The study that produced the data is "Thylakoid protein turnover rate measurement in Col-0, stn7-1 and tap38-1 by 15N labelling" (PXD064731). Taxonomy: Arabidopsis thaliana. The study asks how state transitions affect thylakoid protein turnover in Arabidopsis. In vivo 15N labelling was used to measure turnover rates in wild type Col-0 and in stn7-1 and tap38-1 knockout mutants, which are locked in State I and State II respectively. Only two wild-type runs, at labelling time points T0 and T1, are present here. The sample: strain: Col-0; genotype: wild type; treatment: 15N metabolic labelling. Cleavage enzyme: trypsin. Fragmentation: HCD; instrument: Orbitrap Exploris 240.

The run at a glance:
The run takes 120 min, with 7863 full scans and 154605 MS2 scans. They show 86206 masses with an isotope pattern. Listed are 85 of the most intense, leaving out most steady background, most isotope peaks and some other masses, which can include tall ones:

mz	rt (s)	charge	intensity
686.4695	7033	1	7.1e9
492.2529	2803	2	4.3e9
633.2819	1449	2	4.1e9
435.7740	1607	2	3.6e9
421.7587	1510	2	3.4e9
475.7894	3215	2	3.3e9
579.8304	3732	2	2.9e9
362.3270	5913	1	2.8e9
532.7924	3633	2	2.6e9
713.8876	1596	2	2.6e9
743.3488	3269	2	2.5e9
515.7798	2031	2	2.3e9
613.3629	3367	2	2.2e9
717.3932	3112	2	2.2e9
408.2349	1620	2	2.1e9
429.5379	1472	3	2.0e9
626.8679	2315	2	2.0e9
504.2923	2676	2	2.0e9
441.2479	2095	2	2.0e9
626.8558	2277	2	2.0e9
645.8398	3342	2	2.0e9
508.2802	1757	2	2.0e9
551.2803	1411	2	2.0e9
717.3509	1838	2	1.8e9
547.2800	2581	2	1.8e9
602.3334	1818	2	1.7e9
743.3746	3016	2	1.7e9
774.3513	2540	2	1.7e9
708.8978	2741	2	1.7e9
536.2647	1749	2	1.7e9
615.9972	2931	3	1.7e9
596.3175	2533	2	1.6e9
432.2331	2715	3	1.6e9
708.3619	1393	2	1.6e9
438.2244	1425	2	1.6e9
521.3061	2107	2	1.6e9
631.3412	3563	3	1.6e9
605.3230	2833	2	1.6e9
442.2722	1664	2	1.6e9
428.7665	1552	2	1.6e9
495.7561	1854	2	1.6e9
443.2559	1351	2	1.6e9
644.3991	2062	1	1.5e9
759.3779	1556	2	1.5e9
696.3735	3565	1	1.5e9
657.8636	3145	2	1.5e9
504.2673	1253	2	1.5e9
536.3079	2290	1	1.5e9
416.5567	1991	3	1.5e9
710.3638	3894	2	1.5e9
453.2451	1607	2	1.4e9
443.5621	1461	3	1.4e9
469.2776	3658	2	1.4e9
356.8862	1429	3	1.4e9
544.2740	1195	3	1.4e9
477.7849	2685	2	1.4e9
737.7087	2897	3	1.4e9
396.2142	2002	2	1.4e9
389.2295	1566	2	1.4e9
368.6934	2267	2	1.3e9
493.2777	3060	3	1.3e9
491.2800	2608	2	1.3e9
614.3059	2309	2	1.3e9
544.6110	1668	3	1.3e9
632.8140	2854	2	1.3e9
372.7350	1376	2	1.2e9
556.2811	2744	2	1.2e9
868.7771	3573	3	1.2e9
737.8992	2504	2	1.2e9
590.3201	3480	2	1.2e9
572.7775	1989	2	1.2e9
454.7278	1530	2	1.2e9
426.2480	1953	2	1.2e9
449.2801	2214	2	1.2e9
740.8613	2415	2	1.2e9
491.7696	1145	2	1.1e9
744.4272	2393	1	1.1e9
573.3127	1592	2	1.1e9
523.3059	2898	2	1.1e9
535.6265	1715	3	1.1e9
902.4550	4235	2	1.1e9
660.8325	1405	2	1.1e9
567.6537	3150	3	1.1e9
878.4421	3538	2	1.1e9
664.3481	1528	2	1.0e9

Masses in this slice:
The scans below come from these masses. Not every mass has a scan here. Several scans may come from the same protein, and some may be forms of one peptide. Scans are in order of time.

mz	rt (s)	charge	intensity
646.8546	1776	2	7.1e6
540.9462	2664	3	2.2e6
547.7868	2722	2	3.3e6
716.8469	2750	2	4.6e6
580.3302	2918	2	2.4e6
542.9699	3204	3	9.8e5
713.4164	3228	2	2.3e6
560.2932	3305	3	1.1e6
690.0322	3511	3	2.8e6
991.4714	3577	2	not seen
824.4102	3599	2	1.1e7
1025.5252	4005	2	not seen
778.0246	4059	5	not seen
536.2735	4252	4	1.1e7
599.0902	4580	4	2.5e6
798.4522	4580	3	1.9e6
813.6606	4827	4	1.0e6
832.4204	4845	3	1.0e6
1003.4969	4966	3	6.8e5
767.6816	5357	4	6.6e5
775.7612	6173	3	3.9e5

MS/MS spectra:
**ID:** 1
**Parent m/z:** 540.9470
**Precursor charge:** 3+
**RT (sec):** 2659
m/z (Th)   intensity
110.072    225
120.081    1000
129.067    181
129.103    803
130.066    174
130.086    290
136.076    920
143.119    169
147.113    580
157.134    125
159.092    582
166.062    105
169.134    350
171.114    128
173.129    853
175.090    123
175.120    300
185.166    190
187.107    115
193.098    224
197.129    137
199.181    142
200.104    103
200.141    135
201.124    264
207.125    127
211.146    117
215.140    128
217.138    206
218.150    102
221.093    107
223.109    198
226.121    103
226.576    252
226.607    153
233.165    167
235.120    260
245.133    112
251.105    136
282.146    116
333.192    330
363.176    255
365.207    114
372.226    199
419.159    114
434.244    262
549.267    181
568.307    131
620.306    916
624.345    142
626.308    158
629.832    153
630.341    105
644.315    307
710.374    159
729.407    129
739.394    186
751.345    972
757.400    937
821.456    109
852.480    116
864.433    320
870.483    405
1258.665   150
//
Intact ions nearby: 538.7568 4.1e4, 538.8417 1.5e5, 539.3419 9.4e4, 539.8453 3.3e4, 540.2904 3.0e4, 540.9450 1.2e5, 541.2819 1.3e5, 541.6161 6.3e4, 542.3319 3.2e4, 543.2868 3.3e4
Marked peaks: y1 (147.113); y2 (333.192); y3 (434.244); y4 (549.267); y5 (620.306); y6 (751.345); y7 (864.433); y11 (1258.665); y11²⁺ (629.832); b2 (129.067); b3 (226.121); b4 (363.176); b7 (644.315); b8 (757.400); b9 (870.483); y1-H2O (129.103); y1-NH3 (130.086); b7-H2O (626.308); b8-H2O (739.394); b9-H2O (852.480); a8 (729.407); SL-CO internal (173.129); SL internal (201.124); PH-CO internal (207.125); LM-CO internal (217.138); PH internal (235.120); LM internal (245.133); PPS internal (282.146); MADT internal (419.159); Imm-H (110.072); Imm-W (159.092)
Best candidate: GAPHPPSLLMADTWK (very strong, 99%)
Source protein: Glycine dehydrogenase (decarboxylating) 1, mitochondrial (GLDP1, Q94B78) (or a close relative)

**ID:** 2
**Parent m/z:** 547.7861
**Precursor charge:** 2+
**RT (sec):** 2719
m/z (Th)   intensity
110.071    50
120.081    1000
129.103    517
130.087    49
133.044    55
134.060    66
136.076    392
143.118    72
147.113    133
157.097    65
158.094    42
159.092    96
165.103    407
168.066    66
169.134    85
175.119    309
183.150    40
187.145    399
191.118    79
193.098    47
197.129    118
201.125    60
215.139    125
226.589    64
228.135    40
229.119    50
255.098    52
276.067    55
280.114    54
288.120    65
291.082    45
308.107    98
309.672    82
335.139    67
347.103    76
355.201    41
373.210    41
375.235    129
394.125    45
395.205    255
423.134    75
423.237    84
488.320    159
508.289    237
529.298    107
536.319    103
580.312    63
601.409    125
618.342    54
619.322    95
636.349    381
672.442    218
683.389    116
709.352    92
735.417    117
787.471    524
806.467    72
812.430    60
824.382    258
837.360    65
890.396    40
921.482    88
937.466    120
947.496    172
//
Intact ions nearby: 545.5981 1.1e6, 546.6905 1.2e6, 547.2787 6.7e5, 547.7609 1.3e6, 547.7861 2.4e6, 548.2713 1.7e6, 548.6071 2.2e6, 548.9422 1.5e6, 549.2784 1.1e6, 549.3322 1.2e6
Marked peaks: y1 (175.119); y3 (375.235); y4 (488.320); y5 (601.409); y6 (672.442); y7 (787.471); y8 (947.496); b2 (308.107); b3 (423.134); y1-NH3 (158.094); a2 (280.114); C[+57.0215]DA internal (347.103); Imm-F (120.081); Imm-C(cam) (133.044)
Best candidate: FC[+57.0215]DALISIR (very strong, 99%)
Source protein: Glycine dehydrogenase (decarboxylating) 1, mitochondrial (GLDP1, Q94B78) (or a close relative)

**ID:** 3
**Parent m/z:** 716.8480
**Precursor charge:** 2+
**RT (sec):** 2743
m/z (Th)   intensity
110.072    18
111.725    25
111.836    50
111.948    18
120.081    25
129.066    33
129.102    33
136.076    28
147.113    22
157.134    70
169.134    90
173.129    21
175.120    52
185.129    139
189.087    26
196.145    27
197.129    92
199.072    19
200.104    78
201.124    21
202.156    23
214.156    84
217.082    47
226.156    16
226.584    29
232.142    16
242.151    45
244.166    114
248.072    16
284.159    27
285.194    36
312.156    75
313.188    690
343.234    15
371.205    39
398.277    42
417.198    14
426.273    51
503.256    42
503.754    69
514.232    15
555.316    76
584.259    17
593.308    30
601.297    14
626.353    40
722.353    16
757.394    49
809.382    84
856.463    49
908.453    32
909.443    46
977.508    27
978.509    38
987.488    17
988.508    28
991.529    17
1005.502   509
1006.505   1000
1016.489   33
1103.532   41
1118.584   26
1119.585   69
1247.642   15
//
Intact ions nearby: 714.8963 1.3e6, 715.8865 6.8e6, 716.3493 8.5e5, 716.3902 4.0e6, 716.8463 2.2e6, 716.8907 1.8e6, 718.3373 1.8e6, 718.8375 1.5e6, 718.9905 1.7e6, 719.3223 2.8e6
Marked peaks: y1 (147.113); y2 (244.166); y3 (343.234); y5 (555.316); y6 (626.353); y7 (757.394); y8 (856.463); y9 (1016.489); y10 (1103.532); b2 (217.082); b4 (417.198); y1-H2O (129.102); y2-H2O (226.156); b2-H2O (199.072); b3-H2O (312.156); a2 (189.087)
Best candidate: DTLSC[+57.0215]VMAPDVPK (strong, 90%)
Source protein: Probable 2-oxoacid dependent dioxygenase (GSL-OH, Q9SKK4)

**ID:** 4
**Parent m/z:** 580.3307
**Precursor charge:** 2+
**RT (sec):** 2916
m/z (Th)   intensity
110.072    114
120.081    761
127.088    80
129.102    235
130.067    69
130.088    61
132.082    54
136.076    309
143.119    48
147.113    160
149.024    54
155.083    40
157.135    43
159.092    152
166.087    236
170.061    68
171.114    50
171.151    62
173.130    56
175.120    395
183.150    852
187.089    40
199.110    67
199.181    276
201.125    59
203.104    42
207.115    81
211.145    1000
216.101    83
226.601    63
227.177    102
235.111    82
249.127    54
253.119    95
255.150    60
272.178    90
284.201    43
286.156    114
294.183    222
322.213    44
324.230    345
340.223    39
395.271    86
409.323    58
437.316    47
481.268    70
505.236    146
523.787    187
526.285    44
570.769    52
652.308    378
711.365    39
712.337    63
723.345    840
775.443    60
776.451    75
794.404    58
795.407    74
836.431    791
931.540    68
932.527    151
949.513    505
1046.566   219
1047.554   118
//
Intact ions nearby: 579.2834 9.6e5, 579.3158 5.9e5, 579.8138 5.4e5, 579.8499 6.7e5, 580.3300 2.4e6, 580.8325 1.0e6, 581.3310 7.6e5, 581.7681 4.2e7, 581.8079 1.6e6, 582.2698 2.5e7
Marked peaks: y1 (175.120); y4 (505.236); y5 (652.308); y6 (723.345); y7 (836.431); y8 (949.513); y9 (1046.566); y9²⁺ (523.787); b2 (211.145); b3 (324.230); b4 (437.316); a2 (183.150); LI-CO internal (199.181); SQ internal (216.101); LI internal (227.177); Imm-F (120.081)
Best candidate: IPLIAFSQDR (very strong, 99%)
Source protein: Endoribonuclease YBEY, chloroplastic (YBEY, Q8L5Z4)

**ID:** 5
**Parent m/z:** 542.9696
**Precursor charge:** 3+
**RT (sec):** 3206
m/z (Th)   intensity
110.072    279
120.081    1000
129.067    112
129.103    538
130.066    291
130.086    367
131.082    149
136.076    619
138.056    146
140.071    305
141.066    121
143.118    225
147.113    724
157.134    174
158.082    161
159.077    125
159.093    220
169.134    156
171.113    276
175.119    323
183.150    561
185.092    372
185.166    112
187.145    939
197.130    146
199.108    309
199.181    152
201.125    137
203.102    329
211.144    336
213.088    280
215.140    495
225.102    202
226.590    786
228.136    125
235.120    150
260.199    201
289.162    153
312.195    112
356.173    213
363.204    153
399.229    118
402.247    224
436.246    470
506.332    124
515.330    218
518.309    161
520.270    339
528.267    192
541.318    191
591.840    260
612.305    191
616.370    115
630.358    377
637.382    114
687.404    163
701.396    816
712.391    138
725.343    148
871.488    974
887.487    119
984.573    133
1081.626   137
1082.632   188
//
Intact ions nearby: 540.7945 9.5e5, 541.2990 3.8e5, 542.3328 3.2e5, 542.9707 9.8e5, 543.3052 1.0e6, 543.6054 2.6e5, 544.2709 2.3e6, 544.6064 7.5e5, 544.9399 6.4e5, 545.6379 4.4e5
Marked peaks: y1 (147.113); y2 (260.199); y4 (506.332); y5 (637.382); y7 (871.488); y7²⁺ (436.246); y8 (984.573); y9 (1081.626); y9²⁺ (541.318); y10²⁺ (591.840); y1-H2O (129.103); y1-NH3 (130.086); b2-H2O (213.088); b5-H2O (528.267); a2 (203.102); ITP internal (312.195); Imm-H (110.072); Imm-F (120.081)
Best candidate: ETTITPLPHMFVIK (very strong, 99%)
Source protein: Succinate dehydrogenase [ubiquinone] iron-sulfur subunit 1, mitochondrial (SDH2-1, Q8LBZ7) (or a close relative)

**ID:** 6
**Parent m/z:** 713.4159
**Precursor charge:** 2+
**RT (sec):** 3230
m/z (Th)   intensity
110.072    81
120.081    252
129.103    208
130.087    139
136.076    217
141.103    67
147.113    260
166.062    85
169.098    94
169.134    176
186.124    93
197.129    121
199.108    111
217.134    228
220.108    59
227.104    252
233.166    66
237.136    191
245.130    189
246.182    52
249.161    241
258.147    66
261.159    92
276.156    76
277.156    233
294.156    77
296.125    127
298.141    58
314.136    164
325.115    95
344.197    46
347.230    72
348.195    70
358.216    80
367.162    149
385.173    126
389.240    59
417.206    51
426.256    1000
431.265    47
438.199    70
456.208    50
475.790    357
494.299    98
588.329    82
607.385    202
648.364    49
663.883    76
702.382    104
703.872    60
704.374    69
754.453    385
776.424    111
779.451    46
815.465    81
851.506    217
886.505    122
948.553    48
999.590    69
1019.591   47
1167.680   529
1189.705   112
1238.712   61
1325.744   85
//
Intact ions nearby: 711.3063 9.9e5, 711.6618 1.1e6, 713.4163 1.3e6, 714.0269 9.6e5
Marked peaks: y1 (147.113); y2 (261.159); y4 (431.265); y9 (948.553); y10 (1019.591); y12 (1189.705); y13²⁺ (663.883); b2 (237.136); b3 (294.156); y1-H2O (129.103); y1-NH3 (130.087); Imm-H (110.072); Imm-F (120.081)
Best candidate: VHGLAGIFSLGLNK (very strong, 99%)
Source protein: Glycine dehydrogenase (decarboxylating) 1, mitochondrial (GLDP1, Q94B78)

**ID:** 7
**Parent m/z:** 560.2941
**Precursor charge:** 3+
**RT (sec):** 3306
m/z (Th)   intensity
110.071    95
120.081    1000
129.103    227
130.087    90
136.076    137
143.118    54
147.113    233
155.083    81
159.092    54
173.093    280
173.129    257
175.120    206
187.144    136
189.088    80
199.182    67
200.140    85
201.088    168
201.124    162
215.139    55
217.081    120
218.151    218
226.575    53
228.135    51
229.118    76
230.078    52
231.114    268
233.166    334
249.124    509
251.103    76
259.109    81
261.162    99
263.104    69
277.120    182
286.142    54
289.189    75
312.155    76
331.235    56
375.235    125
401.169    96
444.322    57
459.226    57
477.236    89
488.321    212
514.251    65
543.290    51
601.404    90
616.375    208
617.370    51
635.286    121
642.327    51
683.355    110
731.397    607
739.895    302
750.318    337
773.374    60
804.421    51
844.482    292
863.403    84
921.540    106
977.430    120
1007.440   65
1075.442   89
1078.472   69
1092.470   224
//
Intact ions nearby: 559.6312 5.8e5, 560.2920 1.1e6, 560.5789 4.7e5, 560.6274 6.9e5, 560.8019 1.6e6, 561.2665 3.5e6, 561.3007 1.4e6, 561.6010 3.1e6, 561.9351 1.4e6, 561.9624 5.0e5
Compared with scan 2, the neutral mass is about 584.30 Da heavier. Shared peaks include scan 2's y1, y3, y4 and y5. Shifted by that mass: scan 2's b3 to 1007.440 (b8 here).
Marked peaks: y1 (175.120); y3 (375.235); y4 (488.321); y5 (601.404); y11²⁺ (683.355); y12²⁺ (739.895); y13²⁺ (804.421); b2 (201.088); b8 (1007.440); b9 (1078.472); y12-NH3²⁺ (731.397); a2 (173.093); Imm-F (120.081)
Best candidate: AELDRFC[+57.0215]DALISIR (very strong, 99%)
Source protein: Glycine dehydrogenase (decarboxylating) 1, mitochondrial (GLDP1, Q94B78) (or a close relative)

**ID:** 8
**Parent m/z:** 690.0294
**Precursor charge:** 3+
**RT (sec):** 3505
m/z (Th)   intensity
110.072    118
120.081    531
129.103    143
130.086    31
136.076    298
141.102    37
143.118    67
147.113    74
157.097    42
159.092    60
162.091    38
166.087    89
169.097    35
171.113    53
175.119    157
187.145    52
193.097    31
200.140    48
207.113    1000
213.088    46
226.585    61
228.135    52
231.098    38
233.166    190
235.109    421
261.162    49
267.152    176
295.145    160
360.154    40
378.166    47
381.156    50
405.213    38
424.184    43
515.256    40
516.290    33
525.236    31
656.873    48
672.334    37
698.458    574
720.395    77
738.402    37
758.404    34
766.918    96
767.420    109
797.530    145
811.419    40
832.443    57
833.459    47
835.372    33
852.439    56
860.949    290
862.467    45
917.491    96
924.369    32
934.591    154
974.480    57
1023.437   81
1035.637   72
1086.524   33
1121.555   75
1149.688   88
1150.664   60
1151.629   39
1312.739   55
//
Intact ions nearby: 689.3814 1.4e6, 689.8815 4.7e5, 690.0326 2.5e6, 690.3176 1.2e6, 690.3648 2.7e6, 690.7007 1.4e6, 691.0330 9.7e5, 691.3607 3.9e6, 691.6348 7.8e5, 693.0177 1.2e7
Marked peaks: y1 (175.119); y6 (698.458); y7 (797.530); y8 (934.591); y9 (1035.637); y10 (1149.688); y11 (1312.739); y11²⁺ (656.873); y12²⁺ (738.402); y13²⁺ (766.918); y14²⁺ (832.443); y15²⁺ (860.949); y16²⁺ (917.491); b2 (235.109); b4 (405.213); y13-NH3²⁺ (758.404); y15-NH3²⁺ (852.439); a2 (207.113); IG-CO internal (143.118); IG internal (171.113); FI-CO internal (233.166); FI internal (261.162); Imm-H (110.072); Imm-F (120.081); Imm-Y (136.076); y13²⁺ M+1 (767.420)
Best candidate: SFIGMGYYNTHVPTVILR (very strong, 99%)
Source protein: Glycine dehydrogenase (decarboxylating) 1, mitochondrial (GLDP1, Q94B78)

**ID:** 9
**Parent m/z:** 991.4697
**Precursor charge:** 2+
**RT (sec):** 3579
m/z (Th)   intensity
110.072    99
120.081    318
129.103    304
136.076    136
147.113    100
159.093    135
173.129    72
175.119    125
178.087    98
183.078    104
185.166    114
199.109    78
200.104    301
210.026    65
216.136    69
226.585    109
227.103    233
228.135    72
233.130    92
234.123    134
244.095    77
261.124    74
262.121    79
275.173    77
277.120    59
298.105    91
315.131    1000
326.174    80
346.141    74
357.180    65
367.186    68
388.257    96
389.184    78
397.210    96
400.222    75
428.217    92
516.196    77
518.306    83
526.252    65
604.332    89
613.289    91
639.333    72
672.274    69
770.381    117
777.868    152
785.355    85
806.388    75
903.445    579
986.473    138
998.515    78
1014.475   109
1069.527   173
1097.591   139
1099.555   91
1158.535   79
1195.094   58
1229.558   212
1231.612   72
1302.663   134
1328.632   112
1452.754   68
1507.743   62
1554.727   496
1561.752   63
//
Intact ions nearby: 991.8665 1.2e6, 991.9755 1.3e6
Marked peaks: y1 (147.113); y3 (397.210); y4 (526.252); y5 (639.333); y6 (770.381); y9 (1069.527); y10 (1229.558); y11 (1328.632); y13 (1554.727); y13²⁺ (777.868); b2 (200.104); b3 (315.131); b4 (428.217); y1-H2O (129.103); y2-H2O (216.136); b2-NH3 (183.078); b3-NH3 (298.105); a4 (400.222); DLP internal (326.174); QDL internal (357.180); Imm-Y (136.076)
Best candidate: AQDLPEVC[+57.0215]GEIMLEYSK (very strong, 99%)
Source protein: Probable 2-oxoacid dependent dioxygenase (GSL-OH, Q9SKK4)

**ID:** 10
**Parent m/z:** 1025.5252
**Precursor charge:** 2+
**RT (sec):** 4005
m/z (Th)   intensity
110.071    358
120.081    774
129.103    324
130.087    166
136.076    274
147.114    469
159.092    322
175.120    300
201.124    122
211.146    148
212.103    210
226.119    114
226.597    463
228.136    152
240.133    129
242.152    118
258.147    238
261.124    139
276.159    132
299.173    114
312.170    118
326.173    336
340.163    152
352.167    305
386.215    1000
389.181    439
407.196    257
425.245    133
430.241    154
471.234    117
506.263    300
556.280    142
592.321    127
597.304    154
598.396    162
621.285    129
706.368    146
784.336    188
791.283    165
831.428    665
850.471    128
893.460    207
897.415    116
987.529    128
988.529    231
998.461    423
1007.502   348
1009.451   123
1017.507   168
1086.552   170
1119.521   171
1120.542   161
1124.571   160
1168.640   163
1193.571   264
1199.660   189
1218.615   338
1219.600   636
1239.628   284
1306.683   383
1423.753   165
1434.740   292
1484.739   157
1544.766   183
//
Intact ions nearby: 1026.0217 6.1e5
Marked peaks: y1 (147.114); y2 (276.159); y3 (407.196); y4 (506.263); y5 (621.285); y7 (831.428); y9 (987.529); y10 (1124.571); y11 (1239.628); y13 (1423.753); b3 (352.167); b10 (1120.542); b11 (1219.600); b14 (1544.766); y1-H2O (129.103); y1-NH3 (130.087); y2-H2O (258.147); y3-H2O (389.181); b13-H2O²⁺ (706.368); PLD internal (326.173); VPLD internal (425.245); PLDVM internal (556.280); Imm-H (110.071); Imm-F (120.081)
Best candidate: FGFFQAIN[+0.9840]HGVPLDVMEK (strong, 90%)
Source protein: Probable 2-oxoacid dependent dioxygenase (GSL-OH, Q9SKK4)

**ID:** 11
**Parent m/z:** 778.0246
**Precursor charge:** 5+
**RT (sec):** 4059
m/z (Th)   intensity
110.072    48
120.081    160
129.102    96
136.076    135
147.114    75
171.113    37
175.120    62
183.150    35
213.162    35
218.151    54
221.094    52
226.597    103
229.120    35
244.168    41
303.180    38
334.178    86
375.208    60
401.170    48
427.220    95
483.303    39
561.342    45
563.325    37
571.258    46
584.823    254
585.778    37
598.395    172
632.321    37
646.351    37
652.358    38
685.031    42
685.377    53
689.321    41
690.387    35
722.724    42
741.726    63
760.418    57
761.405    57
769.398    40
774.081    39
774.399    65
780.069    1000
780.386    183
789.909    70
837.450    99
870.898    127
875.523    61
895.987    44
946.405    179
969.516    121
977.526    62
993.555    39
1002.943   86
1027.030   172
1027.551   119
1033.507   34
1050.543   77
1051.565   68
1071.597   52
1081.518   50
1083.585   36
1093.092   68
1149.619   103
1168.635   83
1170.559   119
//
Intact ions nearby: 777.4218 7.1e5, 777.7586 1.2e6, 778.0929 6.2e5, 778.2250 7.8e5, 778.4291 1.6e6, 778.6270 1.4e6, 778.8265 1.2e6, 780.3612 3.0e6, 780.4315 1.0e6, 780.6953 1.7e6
Marked peaks: y1 (175.120); y5 (561.342); y6 (690.387); y7 (837.450); y9 (993.555); y10 (1050.543); b18²⁺ (977.526); b19³⁺ (685.031); b20-H2O²⁺ (1083.585); Imm-H (110.072); Imm-F (120.081)
Best candidate: IFHNPHVNVANPKPTSTVVMIPTIDLGGVFESTVVR (weak, 60%) or something else (weak, 40%)
Source protein: Probable 2-oxoacid dependent dioxygenase (GSL-OH, Q9SKK4), if the peptide is right

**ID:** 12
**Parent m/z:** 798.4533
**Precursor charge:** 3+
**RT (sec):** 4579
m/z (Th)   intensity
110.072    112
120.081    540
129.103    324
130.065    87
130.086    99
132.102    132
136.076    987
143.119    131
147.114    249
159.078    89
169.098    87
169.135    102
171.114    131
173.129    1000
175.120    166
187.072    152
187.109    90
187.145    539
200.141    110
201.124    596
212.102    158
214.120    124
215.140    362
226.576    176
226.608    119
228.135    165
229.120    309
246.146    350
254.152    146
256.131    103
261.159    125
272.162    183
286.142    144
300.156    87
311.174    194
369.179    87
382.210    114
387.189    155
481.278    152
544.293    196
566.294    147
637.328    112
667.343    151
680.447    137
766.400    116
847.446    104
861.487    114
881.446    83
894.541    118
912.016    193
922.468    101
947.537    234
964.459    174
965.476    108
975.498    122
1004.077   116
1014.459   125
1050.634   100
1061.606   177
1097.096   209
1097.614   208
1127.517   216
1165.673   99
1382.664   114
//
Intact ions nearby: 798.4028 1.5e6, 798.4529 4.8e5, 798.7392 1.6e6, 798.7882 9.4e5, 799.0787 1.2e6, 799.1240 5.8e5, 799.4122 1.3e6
Marked peaks: y1 (147.114); y3²⁺ (187.145); y6 (680.447); y8 (894.541); y10 (1050.634); y11 (1165.673); y16²⁺ (861.487); y17²⁺ (912.016); y18²⁺ (947.537); y19²⁺ (1004.077); y20²⁺ (1061.606); y21²⁺ (1097.096); b2 (201.124); b3 (272.162); b4 (387.189); y1-H2O (129.103); y1-NH3 (130.086); b3-H2O (254.152); b4-H2O (369.179); a2 (173.129); IDG internal (286.142); LAD internal (300.156); Imm-H (110.072)
Best candidate: SLADLATSLDKIDGVVDHGLIIK (very strong, 99%)
Source protein: Probable ribose-5-phosphate isomerase 4, chloroplastic (RPI4, Q9FI13)

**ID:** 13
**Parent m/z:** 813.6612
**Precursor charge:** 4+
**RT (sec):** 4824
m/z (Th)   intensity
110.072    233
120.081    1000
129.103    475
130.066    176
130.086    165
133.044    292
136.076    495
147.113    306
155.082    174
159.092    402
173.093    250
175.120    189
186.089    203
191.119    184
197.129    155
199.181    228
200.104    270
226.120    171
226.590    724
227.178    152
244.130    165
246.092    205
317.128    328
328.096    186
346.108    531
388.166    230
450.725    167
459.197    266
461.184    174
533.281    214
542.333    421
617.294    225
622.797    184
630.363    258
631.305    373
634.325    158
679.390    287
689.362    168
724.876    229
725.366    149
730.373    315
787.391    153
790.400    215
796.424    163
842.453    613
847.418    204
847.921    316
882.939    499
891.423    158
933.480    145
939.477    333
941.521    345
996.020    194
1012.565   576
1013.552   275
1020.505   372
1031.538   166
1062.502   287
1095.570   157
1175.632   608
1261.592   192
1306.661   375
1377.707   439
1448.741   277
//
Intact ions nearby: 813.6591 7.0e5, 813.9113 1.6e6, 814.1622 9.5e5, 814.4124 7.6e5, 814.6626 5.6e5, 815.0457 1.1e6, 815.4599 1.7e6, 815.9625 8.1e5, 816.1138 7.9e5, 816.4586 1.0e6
Marked peaks: y1 (147.113); y6 (542.333); y7 (679.390); y8 (842.453); y9 (941.521); y10 (1012.565); y11 (1175.632); y12 (1306.661); y13 (1377.707); y13²⁺ (689.362); y14 (1448.741); y14²⁺ (724.876); y15²⁺ (790.400); y16²⁺ (847.418); y17²⁺ (882.939); y18²⁺ (939.477); y19²⁺ (996.020); y20²⁺ (1031.538); y21²⁺ (1095.570); b2 (244.130); b6 (617.294); b7 (730.373); b10 (1062.502); b12 (1261.592); b12²⁺ (631.305); y1-H2O (129.103); y1-NH3 (130.086); b2-H2O (226.120); GP internal (155.082); AT internal (173.093); AN internal (186.089); LL-CO internal (199.181); AQ internal (200.104); LL internal (227.178); NM internal (246.092); ANM internal (317.128); NIC[+57.0215] internal (388.166); C[+57.0215]TAQ internal (461.184); Imm-H (110.072); Imm-C(cam) (133.044); Imm-Y (136.076); y16²⁺ M+1 (847.921)
Best candidate: DKATSNIC[+57.0215]TAQALLANMAAMYAVYHGPAGLK (very strong, 99%)
Source protein: Glycine dehydrogenase (decarboxylating) 1, mitochondrial (GLDP1, Q94B78)

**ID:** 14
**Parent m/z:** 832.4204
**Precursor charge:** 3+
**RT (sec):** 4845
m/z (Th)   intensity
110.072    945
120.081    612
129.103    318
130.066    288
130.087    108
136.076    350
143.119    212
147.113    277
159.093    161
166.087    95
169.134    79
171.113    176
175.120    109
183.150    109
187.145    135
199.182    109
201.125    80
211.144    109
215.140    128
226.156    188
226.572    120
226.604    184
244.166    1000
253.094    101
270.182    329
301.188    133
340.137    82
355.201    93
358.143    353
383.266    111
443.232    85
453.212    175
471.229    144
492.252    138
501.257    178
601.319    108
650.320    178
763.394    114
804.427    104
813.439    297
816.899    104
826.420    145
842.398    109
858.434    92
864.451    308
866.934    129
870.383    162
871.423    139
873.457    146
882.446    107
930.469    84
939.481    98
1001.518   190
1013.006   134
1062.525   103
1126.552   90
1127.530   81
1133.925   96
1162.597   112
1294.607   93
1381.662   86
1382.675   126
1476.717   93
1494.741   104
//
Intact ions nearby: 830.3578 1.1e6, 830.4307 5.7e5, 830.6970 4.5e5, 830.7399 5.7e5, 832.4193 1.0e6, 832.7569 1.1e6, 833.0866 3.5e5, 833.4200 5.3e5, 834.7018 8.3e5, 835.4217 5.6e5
Marked peaks: y1 (147.113); y2 (244.166); y5 (650.320); y6 (763.394); y7 (864.451); y8 (1001.518); y8²⁺ (501.257); y10²⁺ (601.319); y14²⁺ (813.439); y16²⁺ (939.481); y17²⁺ (1013.006); b3 (358.143); b4 (471.229); b7 (870.383); b11 (1294.607); b12 (1381.662); b13 (1494.741); b15²⁺ (866.934); b19²⁺ (1126.552); y1-H2O (129.103); y1-NH3 (130.087); y2-H2O (226.156); y3-H2O (355.201); y8-H2O²⁺ (492.252); y14-H2O²⁺ (804.427); y15-NH3²⁺ (873.457); y16-H2O²⁺ (930.469); b3-H2O (340.137); b4-H2O (453.212); b9-H2O (1062.525); b13-H2O (1476.717); a4 (443.232); prec-H2O³⁺ (826.420); PL-CO internal (183.150); LT-CO internal (187.145); SL internal (201.125); PL internal (211.144); LT internal (215.140); DH internal (253.094); Imm-H (110.072); Imm-F (120.081); Imm-Y (136.076); b12 M+1 (1382.675)
Best candidate: C[+39.9949]LTLFDHPLVDSLHTIYNEPK (moderate, 70%) or something else (very weak, 30%)
Source protein: Endoribonuclease YBEY, chloroplastic (YBEY, Q8L5Z4), if the peptide is right

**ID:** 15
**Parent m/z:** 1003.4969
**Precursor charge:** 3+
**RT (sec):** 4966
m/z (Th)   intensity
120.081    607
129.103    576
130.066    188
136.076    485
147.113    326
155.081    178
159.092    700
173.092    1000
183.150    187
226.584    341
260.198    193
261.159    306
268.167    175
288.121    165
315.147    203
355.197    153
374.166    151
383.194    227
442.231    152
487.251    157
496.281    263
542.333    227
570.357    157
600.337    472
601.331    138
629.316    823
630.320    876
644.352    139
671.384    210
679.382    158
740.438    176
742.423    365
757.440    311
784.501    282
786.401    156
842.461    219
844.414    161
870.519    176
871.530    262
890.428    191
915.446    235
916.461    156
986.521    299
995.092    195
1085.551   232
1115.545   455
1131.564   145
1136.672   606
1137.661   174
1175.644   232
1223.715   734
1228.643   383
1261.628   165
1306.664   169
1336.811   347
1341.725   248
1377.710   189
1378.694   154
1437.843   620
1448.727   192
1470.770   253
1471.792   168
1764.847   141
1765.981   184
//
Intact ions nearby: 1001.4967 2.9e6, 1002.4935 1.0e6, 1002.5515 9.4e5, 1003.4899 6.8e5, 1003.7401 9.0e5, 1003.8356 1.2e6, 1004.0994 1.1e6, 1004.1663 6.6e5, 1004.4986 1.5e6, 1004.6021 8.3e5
Compared with scan 13, the neutral mass is about 243.15 Da lighter. Shared peaks include that scan's y1, y6, y7, y8, y11, y12, y13 and y14.
Marked peaks: y1 (147.113); y2 (260.198); y6 (542.333); y7 (679.382); y8 (842.461); y11 (1175.644); y12 (1306.664); y13 (1377.710); y14 (1448.727); y17 (1764.847); y24²⁺ (1261.628); b2 (173.092); b4 (374.166); b5 (487.251); b11 (1131.564); y1-H2O (129.103); b2-H2O (155.081); Imm-Y (136.076)
Best candidate: ATSNIC[+57.0215]TAQALLANMAAMYAVYHGPAGLK (very strong, 99%)
Source protein: Glycine dehydrogenase (decarboxylating) 1, mitochondrial (GLDP1, Q94B78)

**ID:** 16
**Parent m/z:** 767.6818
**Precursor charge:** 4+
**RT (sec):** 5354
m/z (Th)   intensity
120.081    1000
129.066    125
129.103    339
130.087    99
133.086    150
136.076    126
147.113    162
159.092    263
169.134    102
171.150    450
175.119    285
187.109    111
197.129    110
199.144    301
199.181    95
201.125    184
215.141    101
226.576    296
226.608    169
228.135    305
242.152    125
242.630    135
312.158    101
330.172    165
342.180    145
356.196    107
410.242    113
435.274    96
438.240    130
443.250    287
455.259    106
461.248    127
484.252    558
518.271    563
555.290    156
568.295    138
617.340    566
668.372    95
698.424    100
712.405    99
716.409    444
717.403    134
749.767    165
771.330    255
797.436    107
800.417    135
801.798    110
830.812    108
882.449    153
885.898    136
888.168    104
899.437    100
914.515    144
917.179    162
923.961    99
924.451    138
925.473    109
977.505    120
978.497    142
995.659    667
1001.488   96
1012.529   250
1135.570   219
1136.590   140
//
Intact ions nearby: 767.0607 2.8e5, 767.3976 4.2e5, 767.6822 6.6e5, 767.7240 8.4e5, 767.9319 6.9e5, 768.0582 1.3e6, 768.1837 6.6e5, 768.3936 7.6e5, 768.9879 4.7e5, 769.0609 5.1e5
Marked peaks: y1 (175.119); y4 (461.248); y5 (518.271); y6 (617.340); y7 (716.409); y16²⁺ (800.417); b2 (199.144); b9 (914.515); b5-H2O (484.252); a2 (171.150); TDLL internal (443.250); Imm-F (120.081)
Best candidate: VVMATDLLALTVLKPPGEFGADIVVGSAQR (strong, 90%)
Source protein: Glycine dehydrogenase (decarboxylating) 1, mitochondrial (GLDP1, Q94B78)

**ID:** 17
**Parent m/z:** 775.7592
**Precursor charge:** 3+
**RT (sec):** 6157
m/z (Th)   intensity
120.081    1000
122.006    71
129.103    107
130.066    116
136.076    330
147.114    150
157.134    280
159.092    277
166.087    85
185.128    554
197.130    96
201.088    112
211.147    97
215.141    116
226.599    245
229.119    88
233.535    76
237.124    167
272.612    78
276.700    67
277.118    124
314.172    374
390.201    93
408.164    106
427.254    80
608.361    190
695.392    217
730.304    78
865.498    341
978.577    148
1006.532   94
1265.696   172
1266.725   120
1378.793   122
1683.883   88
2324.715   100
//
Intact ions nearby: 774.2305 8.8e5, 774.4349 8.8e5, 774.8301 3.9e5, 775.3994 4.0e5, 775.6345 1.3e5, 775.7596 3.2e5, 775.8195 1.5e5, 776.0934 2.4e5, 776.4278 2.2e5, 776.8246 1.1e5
Marked peaks: y1 (147.114); y5 (608.361); y6 (695.392); y8 (865.498); y9 (978.577); y12 (1265.696); y13 (1378.793); y18²⁺ (1006.532); b2 (185.128); b3 (314.172); b4 (427.254); y1-H2O (129.103); a2 (157.134); AE internal (201.088); FE internal (277.118); Imm-F (120.081)
Best candidate: LAELMFEILSEALGLSPNHLK (very strong, 99%)
Source protein: Probable 2-oxoacid dependent dioxygenase (GSL-OH, Q9SKK4)

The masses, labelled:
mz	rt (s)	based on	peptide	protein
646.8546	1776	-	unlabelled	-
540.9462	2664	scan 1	GAPHPPSLLMADTWK	GLDP1 (or a close relative)
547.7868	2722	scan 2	FC[+57.0215]DALISIR	GLDP1 (or a close relative)
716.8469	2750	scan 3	DTLSC[+57.0215]VMAPDVPK	GSL-OH
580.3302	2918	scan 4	IPLIAFSQDR	YBEY
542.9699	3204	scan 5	ETTITPLPHMFVIK	SDH2-1 (or a close relative)
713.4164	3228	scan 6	VHGLAGIFSLGLNK	GLDP1
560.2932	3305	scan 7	AELDRFC[+57.0215]DALISIR	GLDP1 (or a close relative)
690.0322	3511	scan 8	SFIGMGYYNTHVPTVILR	GLDP1
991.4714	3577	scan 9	AQDLPEVC[+57.0215]GEIMLEYSK	GSL-OH
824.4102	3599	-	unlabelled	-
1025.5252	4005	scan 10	FGFFQAIN[+0.9840]HGVPLDVMEK	GSL-OH
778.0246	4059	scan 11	IFHNPHVNVANPKPTSTVVMIPTIDLGGVFESTVVR (uncertain)	GSL-OH, if the peptide is right
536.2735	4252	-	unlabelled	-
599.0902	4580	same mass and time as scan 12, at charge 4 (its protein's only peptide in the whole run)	SLADLATSLDKIDGVVDHGLIIK	RPI4 (rests on one peptide)
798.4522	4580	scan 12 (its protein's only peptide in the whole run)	SLADLATSLDKIDGVVDHGLIIK	RPI4 (rests on one peptide)
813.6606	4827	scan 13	DKATSNIC[+57.0215]TAQALLANMAAMYAVYHGPAGLK	GLDP1
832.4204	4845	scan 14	C[+39.9949]LTLFDHPLVDSLHTIYNEPK (uncertain)	YBEY, if the peptide is right
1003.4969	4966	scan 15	ATSNIC[+57.0215]TAQALLANMAAMYAVYHGPAGLK	GLDP1
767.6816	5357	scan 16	VVMATDLLALTVLKPPGEFGADIVVGSAQR	GLDP1
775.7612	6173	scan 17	LAELMFEILSEALGLSPNHLK	GSL-OH

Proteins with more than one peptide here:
- Scans 1, 2, 6, 7, 8, 13, 15 and 16: 8 peptides of Glycine dehydrogenase (decarboxylating) 1, mitochondrial (GLDP1, Q94B78). These scans cover residues 150-167, 310-339, 395-425, 431-444, 937-950 and 970-984 of its 1037 residues. 3 of the peptides could also come from a close relative.
- Scans 3, 9, 10 and 17: 4 peptides of Probable 2-oxoacid dependent dioxygenase (GSL-OH, Q9SKK4). These scans cover residues 84-101, 147-176 and 181-201 of its 359 residues. Scan 11 may belong here too.